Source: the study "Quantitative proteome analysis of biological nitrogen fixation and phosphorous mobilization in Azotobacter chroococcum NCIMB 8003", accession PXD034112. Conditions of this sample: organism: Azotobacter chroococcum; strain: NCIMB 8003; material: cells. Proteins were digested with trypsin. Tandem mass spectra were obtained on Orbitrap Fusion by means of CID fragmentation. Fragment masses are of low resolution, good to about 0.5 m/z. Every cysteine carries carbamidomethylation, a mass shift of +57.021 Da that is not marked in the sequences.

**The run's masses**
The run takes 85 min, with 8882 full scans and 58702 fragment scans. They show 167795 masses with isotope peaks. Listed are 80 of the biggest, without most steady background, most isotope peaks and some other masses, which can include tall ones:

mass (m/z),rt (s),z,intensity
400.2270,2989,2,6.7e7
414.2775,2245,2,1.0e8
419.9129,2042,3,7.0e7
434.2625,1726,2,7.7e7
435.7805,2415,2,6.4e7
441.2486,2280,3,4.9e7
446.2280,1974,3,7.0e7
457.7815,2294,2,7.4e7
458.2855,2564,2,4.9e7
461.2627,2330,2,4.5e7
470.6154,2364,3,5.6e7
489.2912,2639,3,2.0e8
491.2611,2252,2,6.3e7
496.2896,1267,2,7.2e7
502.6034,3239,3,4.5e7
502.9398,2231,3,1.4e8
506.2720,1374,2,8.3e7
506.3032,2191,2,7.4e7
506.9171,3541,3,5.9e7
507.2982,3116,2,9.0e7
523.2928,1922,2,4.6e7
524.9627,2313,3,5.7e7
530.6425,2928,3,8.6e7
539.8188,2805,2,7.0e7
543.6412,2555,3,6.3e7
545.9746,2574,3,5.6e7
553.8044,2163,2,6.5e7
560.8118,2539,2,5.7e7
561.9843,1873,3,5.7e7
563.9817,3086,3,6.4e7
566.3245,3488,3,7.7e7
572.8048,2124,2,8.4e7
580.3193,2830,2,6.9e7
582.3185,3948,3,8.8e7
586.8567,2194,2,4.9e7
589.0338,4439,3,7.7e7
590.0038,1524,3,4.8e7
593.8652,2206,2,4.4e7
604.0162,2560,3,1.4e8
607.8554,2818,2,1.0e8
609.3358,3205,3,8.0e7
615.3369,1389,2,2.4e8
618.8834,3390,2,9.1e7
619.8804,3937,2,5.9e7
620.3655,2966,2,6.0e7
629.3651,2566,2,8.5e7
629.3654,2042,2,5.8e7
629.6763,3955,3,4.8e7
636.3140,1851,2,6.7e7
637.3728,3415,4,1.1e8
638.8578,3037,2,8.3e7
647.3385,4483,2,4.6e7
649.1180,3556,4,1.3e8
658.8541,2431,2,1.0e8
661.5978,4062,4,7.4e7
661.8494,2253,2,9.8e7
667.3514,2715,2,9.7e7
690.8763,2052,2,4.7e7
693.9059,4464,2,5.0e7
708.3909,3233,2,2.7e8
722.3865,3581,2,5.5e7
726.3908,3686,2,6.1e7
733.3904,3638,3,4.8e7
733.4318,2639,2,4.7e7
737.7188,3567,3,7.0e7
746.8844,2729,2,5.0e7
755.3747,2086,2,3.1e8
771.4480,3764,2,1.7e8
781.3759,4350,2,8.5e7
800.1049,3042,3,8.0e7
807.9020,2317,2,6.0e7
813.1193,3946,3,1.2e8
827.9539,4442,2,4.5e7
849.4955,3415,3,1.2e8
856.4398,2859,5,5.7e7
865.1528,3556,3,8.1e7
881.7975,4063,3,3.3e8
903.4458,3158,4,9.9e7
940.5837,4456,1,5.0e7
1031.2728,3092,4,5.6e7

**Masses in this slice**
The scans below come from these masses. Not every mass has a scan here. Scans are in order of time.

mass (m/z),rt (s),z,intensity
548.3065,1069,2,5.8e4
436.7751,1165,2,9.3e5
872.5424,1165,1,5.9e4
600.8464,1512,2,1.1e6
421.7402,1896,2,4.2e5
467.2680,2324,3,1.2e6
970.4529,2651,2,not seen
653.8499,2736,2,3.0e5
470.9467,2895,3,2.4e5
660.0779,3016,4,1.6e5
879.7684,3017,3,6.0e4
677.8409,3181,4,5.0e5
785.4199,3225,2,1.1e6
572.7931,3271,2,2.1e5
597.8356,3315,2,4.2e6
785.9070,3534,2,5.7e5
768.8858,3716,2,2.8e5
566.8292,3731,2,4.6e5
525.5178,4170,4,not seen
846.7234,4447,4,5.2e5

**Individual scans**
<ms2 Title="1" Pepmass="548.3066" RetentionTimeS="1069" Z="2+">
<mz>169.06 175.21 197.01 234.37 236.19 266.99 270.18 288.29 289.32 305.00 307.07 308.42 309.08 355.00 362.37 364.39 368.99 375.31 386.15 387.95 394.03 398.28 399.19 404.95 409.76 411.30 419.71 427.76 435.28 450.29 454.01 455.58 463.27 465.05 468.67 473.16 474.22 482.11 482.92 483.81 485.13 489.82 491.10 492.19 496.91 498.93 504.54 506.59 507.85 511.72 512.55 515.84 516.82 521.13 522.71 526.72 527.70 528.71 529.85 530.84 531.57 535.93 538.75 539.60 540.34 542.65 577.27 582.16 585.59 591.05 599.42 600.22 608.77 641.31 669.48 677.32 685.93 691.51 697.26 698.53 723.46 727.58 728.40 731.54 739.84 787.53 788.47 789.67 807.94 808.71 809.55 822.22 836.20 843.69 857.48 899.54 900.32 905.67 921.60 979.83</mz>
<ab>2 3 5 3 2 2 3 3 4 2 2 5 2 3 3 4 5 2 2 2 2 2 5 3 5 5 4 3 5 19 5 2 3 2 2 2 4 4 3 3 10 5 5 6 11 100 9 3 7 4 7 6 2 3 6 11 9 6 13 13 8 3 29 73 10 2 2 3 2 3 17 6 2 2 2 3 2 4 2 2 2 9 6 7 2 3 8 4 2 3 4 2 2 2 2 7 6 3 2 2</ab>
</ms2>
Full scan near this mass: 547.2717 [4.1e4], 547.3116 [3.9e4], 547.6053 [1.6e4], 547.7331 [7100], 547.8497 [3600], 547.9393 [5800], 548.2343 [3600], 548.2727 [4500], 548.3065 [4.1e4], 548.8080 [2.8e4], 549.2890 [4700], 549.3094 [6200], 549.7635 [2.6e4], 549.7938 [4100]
Leading candidate: VPGDKSISHR
Certainty: secure
Peak identities:
* 175.21 = y1
* 399.19 = y3
* 450.29 = y8(2+)
* 498.93 = y9(2+)
* 539.60 = p-H2O(2+)
* 599.42 = y5
* 600.22 = y5 13C
* 727.58 = y6
* 899.54 = y8
* 921.60 = b9

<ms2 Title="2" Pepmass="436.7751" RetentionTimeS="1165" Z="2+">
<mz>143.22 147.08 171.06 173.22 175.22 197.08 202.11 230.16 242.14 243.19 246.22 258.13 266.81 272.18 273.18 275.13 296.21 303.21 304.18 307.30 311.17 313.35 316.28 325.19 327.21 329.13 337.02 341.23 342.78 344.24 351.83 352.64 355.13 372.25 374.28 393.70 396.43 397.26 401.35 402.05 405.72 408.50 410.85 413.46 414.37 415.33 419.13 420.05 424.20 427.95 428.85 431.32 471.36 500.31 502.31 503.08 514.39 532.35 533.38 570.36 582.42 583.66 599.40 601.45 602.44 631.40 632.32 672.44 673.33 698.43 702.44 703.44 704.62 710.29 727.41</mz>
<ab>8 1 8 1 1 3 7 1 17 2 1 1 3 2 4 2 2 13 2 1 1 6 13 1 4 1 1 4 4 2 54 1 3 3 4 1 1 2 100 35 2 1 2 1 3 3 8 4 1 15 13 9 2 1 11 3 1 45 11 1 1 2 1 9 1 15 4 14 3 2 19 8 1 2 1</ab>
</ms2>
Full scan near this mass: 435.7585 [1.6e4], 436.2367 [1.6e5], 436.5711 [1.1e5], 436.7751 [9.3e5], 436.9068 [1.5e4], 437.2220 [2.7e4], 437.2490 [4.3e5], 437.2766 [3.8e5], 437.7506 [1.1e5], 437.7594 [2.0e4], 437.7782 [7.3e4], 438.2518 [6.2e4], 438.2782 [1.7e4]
Leading candidate: GIAVTKGAR
Certainty: secure
Peak identities:
* 143.22 = a2
* 171.06 = b2
* 242.14 = b3
* 266.81 = y5(2+)
* 303.21 = y3
* 316.28 = y6(2+)
* 341.23 = b4
* 351.83 = y7(2+)
* 427.95 = p-H2O(2+)
* 431.32 = y4
* 532.35 = y5
* 533.38 = y5 13C
* 631.40 = y6
* 632.32 = y6 13C
* 702.44 = y7
* 703.44 = y7 13C

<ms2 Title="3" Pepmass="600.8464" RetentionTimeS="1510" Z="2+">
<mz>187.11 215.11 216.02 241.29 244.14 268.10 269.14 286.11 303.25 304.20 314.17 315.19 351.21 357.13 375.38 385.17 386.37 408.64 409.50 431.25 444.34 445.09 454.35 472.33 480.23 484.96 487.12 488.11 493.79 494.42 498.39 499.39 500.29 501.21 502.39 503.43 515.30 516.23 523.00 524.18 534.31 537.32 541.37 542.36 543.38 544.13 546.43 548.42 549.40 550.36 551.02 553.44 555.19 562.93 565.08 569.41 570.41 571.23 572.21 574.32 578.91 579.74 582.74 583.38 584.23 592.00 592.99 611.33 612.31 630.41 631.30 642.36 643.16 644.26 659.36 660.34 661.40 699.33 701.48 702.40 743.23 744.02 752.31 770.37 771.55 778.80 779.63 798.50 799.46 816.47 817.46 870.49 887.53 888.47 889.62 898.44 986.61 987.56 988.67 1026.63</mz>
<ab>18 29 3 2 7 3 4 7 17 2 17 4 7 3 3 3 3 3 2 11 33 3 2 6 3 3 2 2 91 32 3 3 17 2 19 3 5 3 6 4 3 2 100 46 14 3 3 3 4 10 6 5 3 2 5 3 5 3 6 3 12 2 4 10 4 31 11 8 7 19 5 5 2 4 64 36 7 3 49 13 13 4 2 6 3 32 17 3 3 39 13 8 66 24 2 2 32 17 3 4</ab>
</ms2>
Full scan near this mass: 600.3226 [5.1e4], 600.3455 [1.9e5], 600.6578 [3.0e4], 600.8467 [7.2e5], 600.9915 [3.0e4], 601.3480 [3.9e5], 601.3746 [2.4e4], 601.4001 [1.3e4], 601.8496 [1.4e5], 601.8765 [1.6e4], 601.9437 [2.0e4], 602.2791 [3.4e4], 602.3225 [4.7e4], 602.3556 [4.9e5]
Leading candidate: TLVADAQAKGAR
Certainty: secure
Peak identities:
* 187.11 = a2
* 215.11 = b2
* 303.25 = y3
* 314.17 = b3
* 431.25 = y4
* 444.34 = y9(2+)
* 472.33 = a5
* 493.79 = y10(2+)
* 500.29 = b5
* 501.21 = b5 13C
* 502.39 = y5
* 503.43 = y5 13C
* 550.36 = y11(2+)
* 553.44 = b6-H2O
* 592.00 = p-H2O(2+)
* 630.41 = y6
* 631.30 = y6 13C
* 699.33 = b7
* 701.48 = y7
* 702.40 = y7 13C
* 770.37 = b8
* 771.55 = b8 13C
* 798.50 = y8-H2O
* 799.46 = y8-NH3
* 816.47 = y8
* 817.46 = y8 13C
* 870.49 = y9-NH3
* 887.53 = y9
* 888.47 = y9 13C
* 986.61 = y10
* 987.56 = y10 13C
* 1026.63 = b11

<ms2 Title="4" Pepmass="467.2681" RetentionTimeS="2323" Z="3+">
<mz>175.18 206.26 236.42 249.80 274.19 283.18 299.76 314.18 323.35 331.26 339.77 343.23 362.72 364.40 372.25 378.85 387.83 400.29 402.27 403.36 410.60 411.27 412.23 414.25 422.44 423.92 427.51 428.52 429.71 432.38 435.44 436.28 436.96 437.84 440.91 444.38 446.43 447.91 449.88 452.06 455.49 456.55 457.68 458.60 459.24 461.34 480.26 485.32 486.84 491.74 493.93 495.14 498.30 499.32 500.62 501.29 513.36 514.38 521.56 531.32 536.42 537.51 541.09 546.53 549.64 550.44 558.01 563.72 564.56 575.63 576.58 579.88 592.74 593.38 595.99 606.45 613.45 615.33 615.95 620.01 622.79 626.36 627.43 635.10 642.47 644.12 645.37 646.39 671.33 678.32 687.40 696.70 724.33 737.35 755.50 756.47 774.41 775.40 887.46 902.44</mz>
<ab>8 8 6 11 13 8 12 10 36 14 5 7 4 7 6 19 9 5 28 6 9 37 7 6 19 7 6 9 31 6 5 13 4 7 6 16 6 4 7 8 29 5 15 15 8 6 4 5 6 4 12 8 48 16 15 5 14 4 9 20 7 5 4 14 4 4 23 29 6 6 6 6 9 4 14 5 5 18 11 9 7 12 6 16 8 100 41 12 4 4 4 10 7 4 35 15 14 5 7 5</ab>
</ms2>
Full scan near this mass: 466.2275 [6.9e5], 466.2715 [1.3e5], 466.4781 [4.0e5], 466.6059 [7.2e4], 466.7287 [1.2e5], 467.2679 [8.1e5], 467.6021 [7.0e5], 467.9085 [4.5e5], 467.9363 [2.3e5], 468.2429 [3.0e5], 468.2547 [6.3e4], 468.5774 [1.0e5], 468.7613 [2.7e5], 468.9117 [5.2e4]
Leading candidate: LGDKVIEFSHVR
Certainty: secure
Peak identities:
* 175.18 = y1
* 206.26 = y3(2+)
* 249.80 = y4(2+)
* 274.19 = y2
* 323.35 = y5(2+)
* 387.83 = y6(2+)
* 411.27 = y3
* 412.23 = y3 13C
* 414.25 = b4
* 429.71 = y11(3+)
* 444.38 = y7(2+)
* 480.26 = y4-H2O
* 493.93 = y8(2+)
* 498.30 = y4
* 499.32 = y4 13C
* 513.36 = b5
* 514.38 = b5 13C
* 558.01 = y9(2+)
* 563.72 = b10(2+)
* 615.33 = y10(2+)
* 626.36 = b6
* 644.12 = y11(2+)
* 645.37 = y5
* 646.39 = y5 13C
* 755.50 = b7
* 756.47 = b7 13C
* 774.41 = y6
* 775.40 = y6 13C
* 887.46 = y7
* 902.44 = b8

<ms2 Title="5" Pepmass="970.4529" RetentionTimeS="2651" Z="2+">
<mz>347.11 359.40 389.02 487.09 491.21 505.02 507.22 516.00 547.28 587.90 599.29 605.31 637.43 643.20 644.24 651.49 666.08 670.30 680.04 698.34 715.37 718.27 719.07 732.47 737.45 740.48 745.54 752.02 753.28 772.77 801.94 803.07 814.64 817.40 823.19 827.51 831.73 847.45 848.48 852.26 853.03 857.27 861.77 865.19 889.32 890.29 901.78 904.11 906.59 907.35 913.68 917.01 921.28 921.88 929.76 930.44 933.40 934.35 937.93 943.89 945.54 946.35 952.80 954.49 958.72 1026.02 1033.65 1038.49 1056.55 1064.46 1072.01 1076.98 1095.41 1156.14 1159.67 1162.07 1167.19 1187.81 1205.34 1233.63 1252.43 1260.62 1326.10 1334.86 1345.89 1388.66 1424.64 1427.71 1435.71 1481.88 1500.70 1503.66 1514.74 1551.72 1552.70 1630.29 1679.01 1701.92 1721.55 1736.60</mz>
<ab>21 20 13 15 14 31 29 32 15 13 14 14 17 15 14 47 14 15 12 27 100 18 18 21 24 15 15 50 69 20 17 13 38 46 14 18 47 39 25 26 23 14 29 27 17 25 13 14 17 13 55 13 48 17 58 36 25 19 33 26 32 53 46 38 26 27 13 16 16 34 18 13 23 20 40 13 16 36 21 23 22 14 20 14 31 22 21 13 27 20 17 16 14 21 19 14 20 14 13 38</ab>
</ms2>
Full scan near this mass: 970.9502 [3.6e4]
Leading candidate: CFEDNSLVKDQVDADGK
Certainty: secure
Peak identities:
* 505.02 = y5
* 666.08 = b5
* 732.47 = y7
* 753.28 = b6
* 847.45 = y8
* 1056.55 = y10-H2O
* 1187.81 = y11
* 1388.66 = y13
* 1435.71 = b12
* 1503.66 = y14
* 1736.60 = b15

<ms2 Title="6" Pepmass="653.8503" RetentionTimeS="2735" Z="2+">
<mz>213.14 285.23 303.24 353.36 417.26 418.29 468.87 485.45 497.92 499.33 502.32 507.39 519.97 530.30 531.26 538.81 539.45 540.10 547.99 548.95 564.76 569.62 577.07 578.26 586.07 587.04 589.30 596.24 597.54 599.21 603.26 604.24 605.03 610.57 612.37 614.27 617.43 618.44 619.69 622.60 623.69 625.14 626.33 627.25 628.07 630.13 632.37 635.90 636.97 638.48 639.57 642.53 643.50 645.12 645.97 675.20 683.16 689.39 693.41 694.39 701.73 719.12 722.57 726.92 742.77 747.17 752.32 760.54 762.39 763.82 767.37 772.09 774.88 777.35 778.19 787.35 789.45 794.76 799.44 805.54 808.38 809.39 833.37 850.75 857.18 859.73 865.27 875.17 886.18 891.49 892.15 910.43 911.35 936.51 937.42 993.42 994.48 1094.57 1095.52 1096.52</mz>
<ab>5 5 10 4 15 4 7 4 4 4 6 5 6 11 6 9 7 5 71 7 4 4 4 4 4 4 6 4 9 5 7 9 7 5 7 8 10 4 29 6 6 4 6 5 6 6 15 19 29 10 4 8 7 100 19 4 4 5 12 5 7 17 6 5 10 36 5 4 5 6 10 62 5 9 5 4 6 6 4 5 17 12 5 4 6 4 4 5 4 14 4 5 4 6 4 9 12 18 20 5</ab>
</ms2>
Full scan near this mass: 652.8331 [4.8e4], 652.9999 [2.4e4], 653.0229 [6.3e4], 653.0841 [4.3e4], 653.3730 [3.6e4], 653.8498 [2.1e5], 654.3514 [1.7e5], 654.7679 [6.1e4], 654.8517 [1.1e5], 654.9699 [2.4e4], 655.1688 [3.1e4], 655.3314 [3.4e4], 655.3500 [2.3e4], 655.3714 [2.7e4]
Leading candidate: VLTGQDYLNGAR
Certainty: secure
Peak identities:
* 213.14 = b2
* 285.23 = y3-H2O
* 303.24 = y3
* 417.26 = y4
* 418.29 = y4 13C
* 499.33 = b5
* 530.30 = y5
* 538.81 = y10-H2O(2+)
* 547.99 = y10(2+)
* 614.27 = b6
* 645.12 = p-H2O(2+)
* 693.41 = y6
* 694.39 = y6 13C
* 777.35 = b7
* 778.19 = b7 13C
* 808.38 = y7
* 936.51 = y8
* 937.42 = y8 13C
* 993.42 = y9
* 1094.57 = y10

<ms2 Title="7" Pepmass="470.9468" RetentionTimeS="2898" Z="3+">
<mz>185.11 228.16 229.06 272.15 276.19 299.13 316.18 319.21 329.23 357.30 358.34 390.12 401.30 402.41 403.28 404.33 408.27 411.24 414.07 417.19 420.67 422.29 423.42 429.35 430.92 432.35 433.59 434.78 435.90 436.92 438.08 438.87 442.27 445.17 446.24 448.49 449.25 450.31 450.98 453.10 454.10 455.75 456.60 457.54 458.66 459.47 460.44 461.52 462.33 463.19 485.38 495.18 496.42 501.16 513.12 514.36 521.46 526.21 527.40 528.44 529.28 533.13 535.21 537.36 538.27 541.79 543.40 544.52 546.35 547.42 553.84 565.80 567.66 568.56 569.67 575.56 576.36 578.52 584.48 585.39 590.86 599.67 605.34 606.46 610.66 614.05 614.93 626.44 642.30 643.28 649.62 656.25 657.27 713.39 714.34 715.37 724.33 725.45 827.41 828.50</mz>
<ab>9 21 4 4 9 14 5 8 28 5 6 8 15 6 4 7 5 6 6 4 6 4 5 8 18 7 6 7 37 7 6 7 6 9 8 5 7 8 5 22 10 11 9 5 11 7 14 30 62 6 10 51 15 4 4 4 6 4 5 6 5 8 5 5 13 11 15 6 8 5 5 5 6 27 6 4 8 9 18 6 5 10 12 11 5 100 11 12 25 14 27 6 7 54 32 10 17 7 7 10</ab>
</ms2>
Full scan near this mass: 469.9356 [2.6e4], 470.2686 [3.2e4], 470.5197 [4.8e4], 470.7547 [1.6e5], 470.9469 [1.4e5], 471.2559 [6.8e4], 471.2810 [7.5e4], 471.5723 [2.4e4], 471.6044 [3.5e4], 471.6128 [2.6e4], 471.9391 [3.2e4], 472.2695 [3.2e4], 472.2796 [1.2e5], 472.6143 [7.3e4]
Leading candidate: LAAERIDVTLPGR
Certainty: secure
Peak identities:
* 185.11 = b2
* 228.16 = a3
* 329.23 = y3
* 435.90 = y8(2+)
* 442.27 = y4
* 485.38 = b9(2+)
* 541.79 = b10(2+)
* 543.40 = y5
* 544.52 = y5 13C
* 578.52 = y10(2+)
* 614.05 = y11(2+)
* 642.30 = y6
* 649.62 = y12(2+)

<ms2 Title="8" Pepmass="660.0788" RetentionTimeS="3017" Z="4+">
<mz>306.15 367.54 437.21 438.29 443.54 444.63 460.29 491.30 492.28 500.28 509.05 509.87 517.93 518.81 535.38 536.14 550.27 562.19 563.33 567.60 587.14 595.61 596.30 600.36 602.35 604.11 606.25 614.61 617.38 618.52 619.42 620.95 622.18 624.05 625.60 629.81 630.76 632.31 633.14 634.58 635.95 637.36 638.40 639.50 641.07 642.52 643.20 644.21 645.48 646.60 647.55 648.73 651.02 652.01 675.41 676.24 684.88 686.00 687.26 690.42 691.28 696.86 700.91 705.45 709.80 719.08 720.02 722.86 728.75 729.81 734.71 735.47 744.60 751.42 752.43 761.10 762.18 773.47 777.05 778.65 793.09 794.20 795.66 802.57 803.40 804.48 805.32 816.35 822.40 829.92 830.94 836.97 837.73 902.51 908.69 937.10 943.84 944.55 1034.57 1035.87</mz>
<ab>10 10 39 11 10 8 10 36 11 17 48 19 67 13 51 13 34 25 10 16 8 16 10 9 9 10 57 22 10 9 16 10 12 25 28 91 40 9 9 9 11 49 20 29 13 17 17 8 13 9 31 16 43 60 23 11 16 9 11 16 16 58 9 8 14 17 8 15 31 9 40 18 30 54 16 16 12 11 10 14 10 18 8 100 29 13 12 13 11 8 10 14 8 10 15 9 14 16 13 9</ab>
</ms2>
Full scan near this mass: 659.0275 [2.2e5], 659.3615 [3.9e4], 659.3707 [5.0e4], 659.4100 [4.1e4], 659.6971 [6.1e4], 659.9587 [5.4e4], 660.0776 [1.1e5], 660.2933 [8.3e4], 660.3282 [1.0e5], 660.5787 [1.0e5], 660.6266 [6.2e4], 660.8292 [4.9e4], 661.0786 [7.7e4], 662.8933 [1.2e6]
Leading candidate: QGRYEIEKHVFTDPDANSLMMR
Certainty: secure
Peak identities:
* 306.15 = y2
* 437.21 = y3
* 438.29 = y3 13C
* 517.93 = y9(2+)
* 535.38 = b13(3+)
* 550.27 = y4
* 629.81 = b16(3+)
* 637.36 = y5
* 638.40 = y5 13C
* 696.86 = b18(3+)
* 734.71 = b19(3+)
* 751.42 = y6
* 752.43 = y6 13C
* 802.57 = b13(2+)
* 822.40 = y7
* 908.69 = b15(2+)
* 1034.57 = y9

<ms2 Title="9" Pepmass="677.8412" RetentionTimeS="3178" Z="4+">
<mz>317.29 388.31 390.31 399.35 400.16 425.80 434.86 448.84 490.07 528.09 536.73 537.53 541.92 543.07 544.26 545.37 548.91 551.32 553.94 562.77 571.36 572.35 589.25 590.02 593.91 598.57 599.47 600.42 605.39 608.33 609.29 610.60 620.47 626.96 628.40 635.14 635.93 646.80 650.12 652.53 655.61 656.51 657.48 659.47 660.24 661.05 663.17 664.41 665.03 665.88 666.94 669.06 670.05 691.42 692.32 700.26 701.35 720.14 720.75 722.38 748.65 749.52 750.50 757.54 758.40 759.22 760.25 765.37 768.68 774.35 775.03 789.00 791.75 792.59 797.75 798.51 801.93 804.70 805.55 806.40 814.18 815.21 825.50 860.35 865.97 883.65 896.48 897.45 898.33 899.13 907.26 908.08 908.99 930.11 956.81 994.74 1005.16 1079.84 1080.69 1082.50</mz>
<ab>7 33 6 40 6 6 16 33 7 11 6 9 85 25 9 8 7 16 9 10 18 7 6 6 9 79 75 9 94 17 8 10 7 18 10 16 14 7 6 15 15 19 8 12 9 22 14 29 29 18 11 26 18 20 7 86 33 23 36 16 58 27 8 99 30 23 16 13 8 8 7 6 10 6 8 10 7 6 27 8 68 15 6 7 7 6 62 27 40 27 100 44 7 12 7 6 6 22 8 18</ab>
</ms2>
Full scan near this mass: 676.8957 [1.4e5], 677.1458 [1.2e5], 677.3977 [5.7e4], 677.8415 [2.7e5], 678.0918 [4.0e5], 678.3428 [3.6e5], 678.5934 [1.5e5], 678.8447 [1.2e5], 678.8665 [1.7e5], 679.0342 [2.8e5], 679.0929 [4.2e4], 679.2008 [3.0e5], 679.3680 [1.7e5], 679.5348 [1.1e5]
Leading candidate: LRDDAEPVWLDEYQQKNGYAAAR
Certainty: secure
Peak identities:
* 317.29 = y3
* 388.31 = y4
* 399.35 = b7(2+)
* 448.84 = b8(2+)
* 541.92 = b9(2+)
* 551.32 = y5
* 553.94 = y10(2+)
* 571.36 = b5
* 572.35 = b5 13C
* 598.57 = b10(2+)
* 605.39 = y15(3+)
* 608.33 = y6
* 609.29 = y6 13C
* 700.26 = b6 or y12(2+)
* 720.75 = b12(2+)
* 722.38 = y7
* 757.54 = y13(2+)
* 801.93 = b13(2+)
* 814.18 = y14(2+)
* 896.48 = b8
* 897.45 = b8 13C
* 907.26 = y15(2+)
* 930.11 = b15(2+)
* 1005.16 = y17(2+)
* 1079.84 = b18(2+)
* 1082.50 = b9

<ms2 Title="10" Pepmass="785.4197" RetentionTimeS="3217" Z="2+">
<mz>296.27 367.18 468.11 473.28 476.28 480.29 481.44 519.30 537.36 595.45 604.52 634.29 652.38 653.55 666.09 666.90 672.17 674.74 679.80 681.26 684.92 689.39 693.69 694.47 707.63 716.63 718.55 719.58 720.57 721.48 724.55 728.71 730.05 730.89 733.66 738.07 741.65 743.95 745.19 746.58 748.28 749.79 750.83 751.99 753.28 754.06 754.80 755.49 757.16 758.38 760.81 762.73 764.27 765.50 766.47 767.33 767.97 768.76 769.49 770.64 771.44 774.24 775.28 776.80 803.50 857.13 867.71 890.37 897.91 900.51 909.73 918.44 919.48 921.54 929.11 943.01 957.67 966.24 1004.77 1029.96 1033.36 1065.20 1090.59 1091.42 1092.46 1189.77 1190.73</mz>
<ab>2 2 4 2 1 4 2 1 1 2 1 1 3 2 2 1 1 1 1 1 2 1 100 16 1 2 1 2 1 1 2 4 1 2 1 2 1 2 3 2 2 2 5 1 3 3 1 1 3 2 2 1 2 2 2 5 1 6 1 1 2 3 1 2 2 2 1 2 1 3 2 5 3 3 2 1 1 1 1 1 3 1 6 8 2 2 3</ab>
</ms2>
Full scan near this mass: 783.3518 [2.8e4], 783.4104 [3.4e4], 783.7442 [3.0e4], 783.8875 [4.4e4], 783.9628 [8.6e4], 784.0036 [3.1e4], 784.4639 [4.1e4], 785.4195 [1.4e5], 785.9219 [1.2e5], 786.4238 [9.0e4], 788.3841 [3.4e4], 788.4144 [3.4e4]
Leading candidate: AIPVVGDPDETTISR
Certainty: probable
Competing matches: AIPVVGDDPETTISR (outside chance)
These differ by one swap of neighbours.
Peak identities, taking the likeliest candidate:
* 480.29 = b5
* 595.45 = y11(2+)
* 652.38 = b7
* 693.69 = y13(2+)
* 900.51 = y8-H2O
* 918.44 = y8
* 919.48 = y8 13C
* 1090.59 = y10

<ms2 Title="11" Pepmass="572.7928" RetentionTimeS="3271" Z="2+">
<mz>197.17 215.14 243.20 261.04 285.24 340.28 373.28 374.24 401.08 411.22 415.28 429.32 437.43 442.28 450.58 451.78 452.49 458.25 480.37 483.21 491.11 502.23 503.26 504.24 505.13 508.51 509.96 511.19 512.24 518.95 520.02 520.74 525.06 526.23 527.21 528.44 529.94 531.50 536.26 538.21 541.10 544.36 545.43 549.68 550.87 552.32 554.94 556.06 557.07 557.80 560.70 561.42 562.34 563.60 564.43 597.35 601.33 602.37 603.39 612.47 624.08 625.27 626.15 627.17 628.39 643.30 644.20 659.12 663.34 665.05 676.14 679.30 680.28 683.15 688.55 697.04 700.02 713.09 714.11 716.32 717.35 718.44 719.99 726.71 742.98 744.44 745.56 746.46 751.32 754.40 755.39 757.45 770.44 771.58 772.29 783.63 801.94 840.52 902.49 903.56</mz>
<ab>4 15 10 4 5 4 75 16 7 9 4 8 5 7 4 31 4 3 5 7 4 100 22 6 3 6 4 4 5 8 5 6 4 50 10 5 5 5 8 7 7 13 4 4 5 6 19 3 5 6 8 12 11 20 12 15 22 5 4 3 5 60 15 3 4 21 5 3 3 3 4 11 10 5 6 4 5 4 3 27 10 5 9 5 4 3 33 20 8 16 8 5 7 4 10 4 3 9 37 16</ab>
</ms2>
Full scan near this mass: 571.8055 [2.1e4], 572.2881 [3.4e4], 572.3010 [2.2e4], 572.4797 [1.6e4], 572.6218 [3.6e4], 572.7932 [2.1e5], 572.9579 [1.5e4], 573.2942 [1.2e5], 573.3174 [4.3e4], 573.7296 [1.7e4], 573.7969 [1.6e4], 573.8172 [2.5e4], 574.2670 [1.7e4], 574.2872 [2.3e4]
Leading candidate: EIWDVEPTR
Certainty: secure
Peak identities:
* 215.14 = a2
* 243.20 = b2
* 373.28 = y3
* 374.24 = y3 13C
* 411.22 = b3-H2O
* 429.32 = b3
* 451.78 = y7(2+)
* 502.23 = y4
* 503.26 = y4 13C
* 526.23 = b4-H2O
* 527.21 = b4-H2O 13C
* 544.36 = b4
* 545.43 = b4 13C
* 601.33 = y5
* 602.37 = y5 13C
* 625.27 = b5-H2O
* 626.15 = b5-H2O 13C
* 643.30 = b5
* 644.20 = b5 13C
* 716.32 = y6
* 717.35 = y6 13C
* 754.40 = b6-H2O
* 755.39 = b6-H2O 13C
* 772.29 = b6
* 902.49 = y7
* 903.56 = y7 13C

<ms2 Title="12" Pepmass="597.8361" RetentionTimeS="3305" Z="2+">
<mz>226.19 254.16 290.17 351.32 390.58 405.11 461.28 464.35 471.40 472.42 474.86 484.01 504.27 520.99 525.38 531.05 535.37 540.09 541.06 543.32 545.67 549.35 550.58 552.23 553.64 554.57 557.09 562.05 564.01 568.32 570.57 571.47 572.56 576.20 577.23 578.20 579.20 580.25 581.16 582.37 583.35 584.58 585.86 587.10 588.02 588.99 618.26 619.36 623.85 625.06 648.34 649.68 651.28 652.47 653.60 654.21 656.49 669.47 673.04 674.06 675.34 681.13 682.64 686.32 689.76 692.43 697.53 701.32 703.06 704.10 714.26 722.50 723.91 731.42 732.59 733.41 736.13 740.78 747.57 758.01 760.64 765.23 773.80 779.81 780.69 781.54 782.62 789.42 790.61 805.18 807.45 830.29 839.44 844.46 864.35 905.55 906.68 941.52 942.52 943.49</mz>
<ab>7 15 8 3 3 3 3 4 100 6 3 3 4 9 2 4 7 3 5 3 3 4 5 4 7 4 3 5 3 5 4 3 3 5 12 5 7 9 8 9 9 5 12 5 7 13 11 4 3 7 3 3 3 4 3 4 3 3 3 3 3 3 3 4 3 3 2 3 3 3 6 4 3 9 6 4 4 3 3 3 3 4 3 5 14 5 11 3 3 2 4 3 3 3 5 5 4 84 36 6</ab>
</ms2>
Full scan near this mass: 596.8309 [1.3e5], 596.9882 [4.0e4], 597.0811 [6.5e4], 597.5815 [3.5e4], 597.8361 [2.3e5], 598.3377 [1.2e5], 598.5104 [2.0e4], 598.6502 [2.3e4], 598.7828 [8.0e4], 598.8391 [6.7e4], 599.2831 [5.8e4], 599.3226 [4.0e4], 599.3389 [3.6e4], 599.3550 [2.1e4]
Leading candidate: GPVPLINVDDR
Certainty: secure
Peak identities:
* 226.19 = a3
* 254.16 = b3
* 290.17 = y2
* 405.11 = y3
* 464.35 = b5
* 471.40 = y8(2+)
* 504.27 = y4
* 520.99 = y9(2+)
* 577.23 = b6
* 578.20 = b6 13C
* 588.99 = p-H2O(2+)
* 618.26 = y5
* 619.36 = y5 13C
* 731.42 = y6
* 844.46 = y7
* 905.55 = b9
* 906.68 = b9 13C
* 941.52 = y8
* 942.52 = y8 13C

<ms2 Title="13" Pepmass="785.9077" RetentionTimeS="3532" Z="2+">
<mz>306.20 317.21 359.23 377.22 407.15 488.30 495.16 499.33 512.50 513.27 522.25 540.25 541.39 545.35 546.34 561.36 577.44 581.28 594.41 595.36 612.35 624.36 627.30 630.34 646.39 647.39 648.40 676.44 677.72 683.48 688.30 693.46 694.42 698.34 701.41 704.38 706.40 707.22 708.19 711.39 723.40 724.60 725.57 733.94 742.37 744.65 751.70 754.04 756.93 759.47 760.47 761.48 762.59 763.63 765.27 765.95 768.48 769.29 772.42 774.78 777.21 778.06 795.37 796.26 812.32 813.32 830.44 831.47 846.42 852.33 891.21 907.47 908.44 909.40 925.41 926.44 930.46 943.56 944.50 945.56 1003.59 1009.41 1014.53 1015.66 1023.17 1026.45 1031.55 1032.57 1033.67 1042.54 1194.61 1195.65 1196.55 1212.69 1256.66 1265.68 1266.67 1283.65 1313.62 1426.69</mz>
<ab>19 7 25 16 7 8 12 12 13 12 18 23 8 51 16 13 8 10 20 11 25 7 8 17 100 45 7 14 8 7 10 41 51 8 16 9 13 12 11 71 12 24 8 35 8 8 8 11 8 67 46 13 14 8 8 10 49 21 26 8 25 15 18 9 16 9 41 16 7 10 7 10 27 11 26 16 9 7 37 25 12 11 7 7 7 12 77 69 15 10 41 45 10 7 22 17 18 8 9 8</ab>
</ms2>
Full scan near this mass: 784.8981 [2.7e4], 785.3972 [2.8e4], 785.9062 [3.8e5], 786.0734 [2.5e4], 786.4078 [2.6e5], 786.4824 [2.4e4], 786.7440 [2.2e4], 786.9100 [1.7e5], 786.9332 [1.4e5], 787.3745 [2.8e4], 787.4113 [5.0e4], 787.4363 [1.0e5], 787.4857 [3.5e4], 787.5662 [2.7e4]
Leading candidate: TGFAYSNAITGEALR
Certainty: secure
Peak identities:
* 306.20 = b3
* 359.23 = y3
* 377.22 = b4
* 488.30 = y4
* 522.25 = b5-H2O
* 540.25 = b5
* 541.39 = b5 13C
* 545.35 = y5
* 546.34 = y5 13C
* 624.36 = y12-H2O(2+)
* 627.30 = b6
* 646.39 = y6
* 647.39 = y6 13C
* 723.40 = b7-H2O
* 742.37 = y7-NH3
* 759.47 = y7
* 795.37 = b8-NH3
* 796.26 = b8-NH3 13C
* 812.32 = b8
* 813.32 = b8 13C
* 830.44 = y8
* 831.47 = y8 13C
* 907.47 = b9-H2O
* 908.44 = b9-NH3
* 909.40 = b9-NH3 13C
* 925.41 = b9
* 926.44 = b9 13C
* 944.50 = y9
* 945.56 = y9 13C
* 1009.41 = b10-NH3
* 1014.53 = y10-NH3
* 1026.45 = b10
* 1031.55 = y10
* 1194.61 = y11
* 1212.69 = b12
* 1265.68 = y12
* 1283.65 = b13

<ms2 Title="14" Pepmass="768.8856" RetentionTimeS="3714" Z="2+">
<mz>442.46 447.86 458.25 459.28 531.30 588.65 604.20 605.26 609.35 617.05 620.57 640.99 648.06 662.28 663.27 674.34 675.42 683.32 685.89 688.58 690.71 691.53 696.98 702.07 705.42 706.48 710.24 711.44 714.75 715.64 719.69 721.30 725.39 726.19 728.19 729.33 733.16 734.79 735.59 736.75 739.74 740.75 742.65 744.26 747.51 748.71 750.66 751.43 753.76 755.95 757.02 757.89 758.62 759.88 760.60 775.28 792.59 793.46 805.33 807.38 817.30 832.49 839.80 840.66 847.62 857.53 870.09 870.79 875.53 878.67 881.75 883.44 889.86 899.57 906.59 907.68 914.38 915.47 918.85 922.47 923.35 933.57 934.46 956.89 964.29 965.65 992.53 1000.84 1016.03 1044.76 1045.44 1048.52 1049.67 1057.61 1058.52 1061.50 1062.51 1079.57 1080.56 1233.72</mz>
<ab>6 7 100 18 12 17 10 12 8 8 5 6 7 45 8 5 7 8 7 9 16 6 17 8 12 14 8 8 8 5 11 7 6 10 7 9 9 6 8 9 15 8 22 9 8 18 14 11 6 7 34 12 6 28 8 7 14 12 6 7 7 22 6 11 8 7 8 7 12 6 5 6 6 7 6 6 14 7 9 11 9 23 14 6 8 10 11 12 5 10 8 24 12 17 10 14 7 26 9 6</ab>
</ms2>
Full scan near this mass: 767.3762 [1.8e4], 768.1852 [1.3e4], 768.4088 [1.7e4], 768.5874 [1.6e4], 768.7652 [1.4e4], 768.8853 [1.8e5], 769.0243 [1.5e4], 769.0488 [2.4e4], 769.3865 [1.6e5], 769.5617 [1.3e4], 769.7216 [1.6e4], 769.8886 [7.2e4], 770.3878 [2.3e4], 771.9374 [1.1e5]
Leading candidate: VGFGQDTGLGFPGER
Certainty: secure
Peak identities:
* 458.25 = y4
* 459.28 = y4 13C
* 604.20 = b6
* 605.26 = y5
* 662.28 = y6
* 663.27 = y6 13C
* 705.42 = b7
* 759.88 = p-H2O(2+)
* 832.49 = y8
* 857.53 = b9-H2O
* 875.53 = b9
* 933.57 = y9
* 934.46 = y9 13C
* 1048.52 = y10
* 1049.67 = y10 13C
* 1061.50 = b11-H2O
* 1079.57 = b11
* 1080.56 = b11 13C

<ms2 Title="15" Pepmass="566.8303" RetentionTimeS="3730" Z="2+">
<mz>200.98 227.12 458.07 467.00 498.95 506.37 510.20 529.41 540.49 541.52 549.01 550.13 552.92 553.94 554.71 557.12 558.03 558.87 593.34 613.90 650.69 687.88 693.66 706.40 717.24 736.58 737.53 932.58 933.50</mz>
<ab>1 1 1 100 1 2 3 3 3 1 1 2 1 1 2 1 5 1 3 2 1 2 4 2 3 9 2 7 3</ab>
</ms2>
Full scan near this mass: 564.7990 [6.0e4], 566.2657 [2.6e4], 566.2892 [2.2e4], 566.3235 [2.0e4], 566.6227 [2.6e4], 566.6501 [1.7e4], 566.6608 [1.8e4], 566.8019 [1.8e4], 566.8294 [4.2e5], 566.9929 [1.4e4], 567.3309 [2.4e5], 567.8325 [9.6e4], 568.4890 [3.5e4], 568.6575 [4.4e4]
Leading candidate: ISPELSFALR
Certainty: secure
Peak identities:
* 467.00 = y8(2+)
* 506.37 = y4
* 510.20 = y9(2+)
* 540.49 = b5
* 541.52 = b5 13C
* 558.03 = p-H2O(2+)
* 593.34 = y5
* 932.58 = y8
* 933.50 = y8 13C

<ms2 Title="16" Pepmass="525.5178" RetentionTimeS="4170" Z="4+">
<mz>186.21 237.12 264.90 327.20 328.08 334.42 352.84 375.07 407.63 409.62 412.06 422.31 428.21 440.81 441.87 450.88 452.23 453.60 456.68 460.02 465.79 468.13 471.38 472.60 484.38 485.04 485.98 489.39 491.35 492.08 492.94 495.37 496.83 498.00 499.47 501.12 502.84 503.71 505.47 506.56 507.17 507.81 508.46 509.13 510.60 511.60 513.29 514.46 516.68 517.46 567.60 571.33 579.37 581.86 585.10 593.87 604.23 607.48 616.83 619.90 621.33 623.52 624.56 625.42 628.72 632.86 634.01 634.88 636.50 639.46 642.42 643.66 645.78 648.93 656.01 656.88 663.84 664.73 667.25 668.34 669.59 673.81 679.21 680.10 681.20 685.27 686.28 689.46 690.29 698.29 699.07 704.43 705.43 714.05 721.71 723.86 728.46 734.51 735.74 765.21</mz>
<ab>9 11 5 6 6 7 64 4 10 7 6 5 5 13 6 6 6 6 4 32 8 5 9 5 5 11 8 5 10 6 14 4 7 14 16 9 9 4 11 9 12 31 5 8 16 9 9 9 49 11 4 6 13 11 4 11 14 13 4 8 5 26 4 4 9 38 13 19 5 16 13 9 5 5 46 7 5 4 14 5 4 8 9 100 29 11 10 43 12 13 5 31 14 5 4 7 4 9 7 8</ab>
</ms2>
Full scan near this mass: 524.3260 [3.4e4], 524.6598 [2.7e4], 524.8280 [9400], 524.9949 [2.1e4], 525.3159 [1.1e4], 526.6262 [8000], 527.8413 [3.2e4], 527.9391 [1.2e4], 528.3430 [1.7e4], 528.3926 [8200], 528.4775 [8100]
Leading candidate: unassigned

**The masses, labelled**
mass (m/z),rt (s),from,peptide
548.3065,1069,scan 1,VPGDKSISHR
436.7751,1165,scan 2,GIAVTKGAR
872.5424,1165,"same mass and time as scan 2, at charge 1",GIAVTKGAR
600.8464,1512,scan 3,TLVADAQAKGAR
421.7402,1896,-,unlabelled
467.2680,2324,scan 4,LGDKVIEFSHVR
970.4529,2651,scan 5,CFEDNSLVKDQVDADGK
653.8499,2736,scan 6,VLTGQDYLNGAR
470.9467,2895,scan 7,LAAERIDVTLPGR
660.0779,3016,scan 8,QGRYEIEKHVFTDPDANSLMMR
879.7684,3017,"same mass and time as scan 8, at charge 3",QGRYEIEKHVFTDPDANSLMMR
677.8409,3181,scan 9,LRDDAEPVWLDEYQQKNGYAAAR
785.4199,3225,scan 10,AIPVVGDPDETTISR
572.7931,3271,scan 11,EIWDVEPTR
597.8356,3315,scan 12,GPVPLINVDDR
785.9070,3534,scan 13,TGFAYSNAITGEALR
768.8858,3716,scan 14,VGFGQDTGLGFPGER
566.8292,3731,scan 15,ISPELSFALR
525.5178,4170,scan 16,unlabelled
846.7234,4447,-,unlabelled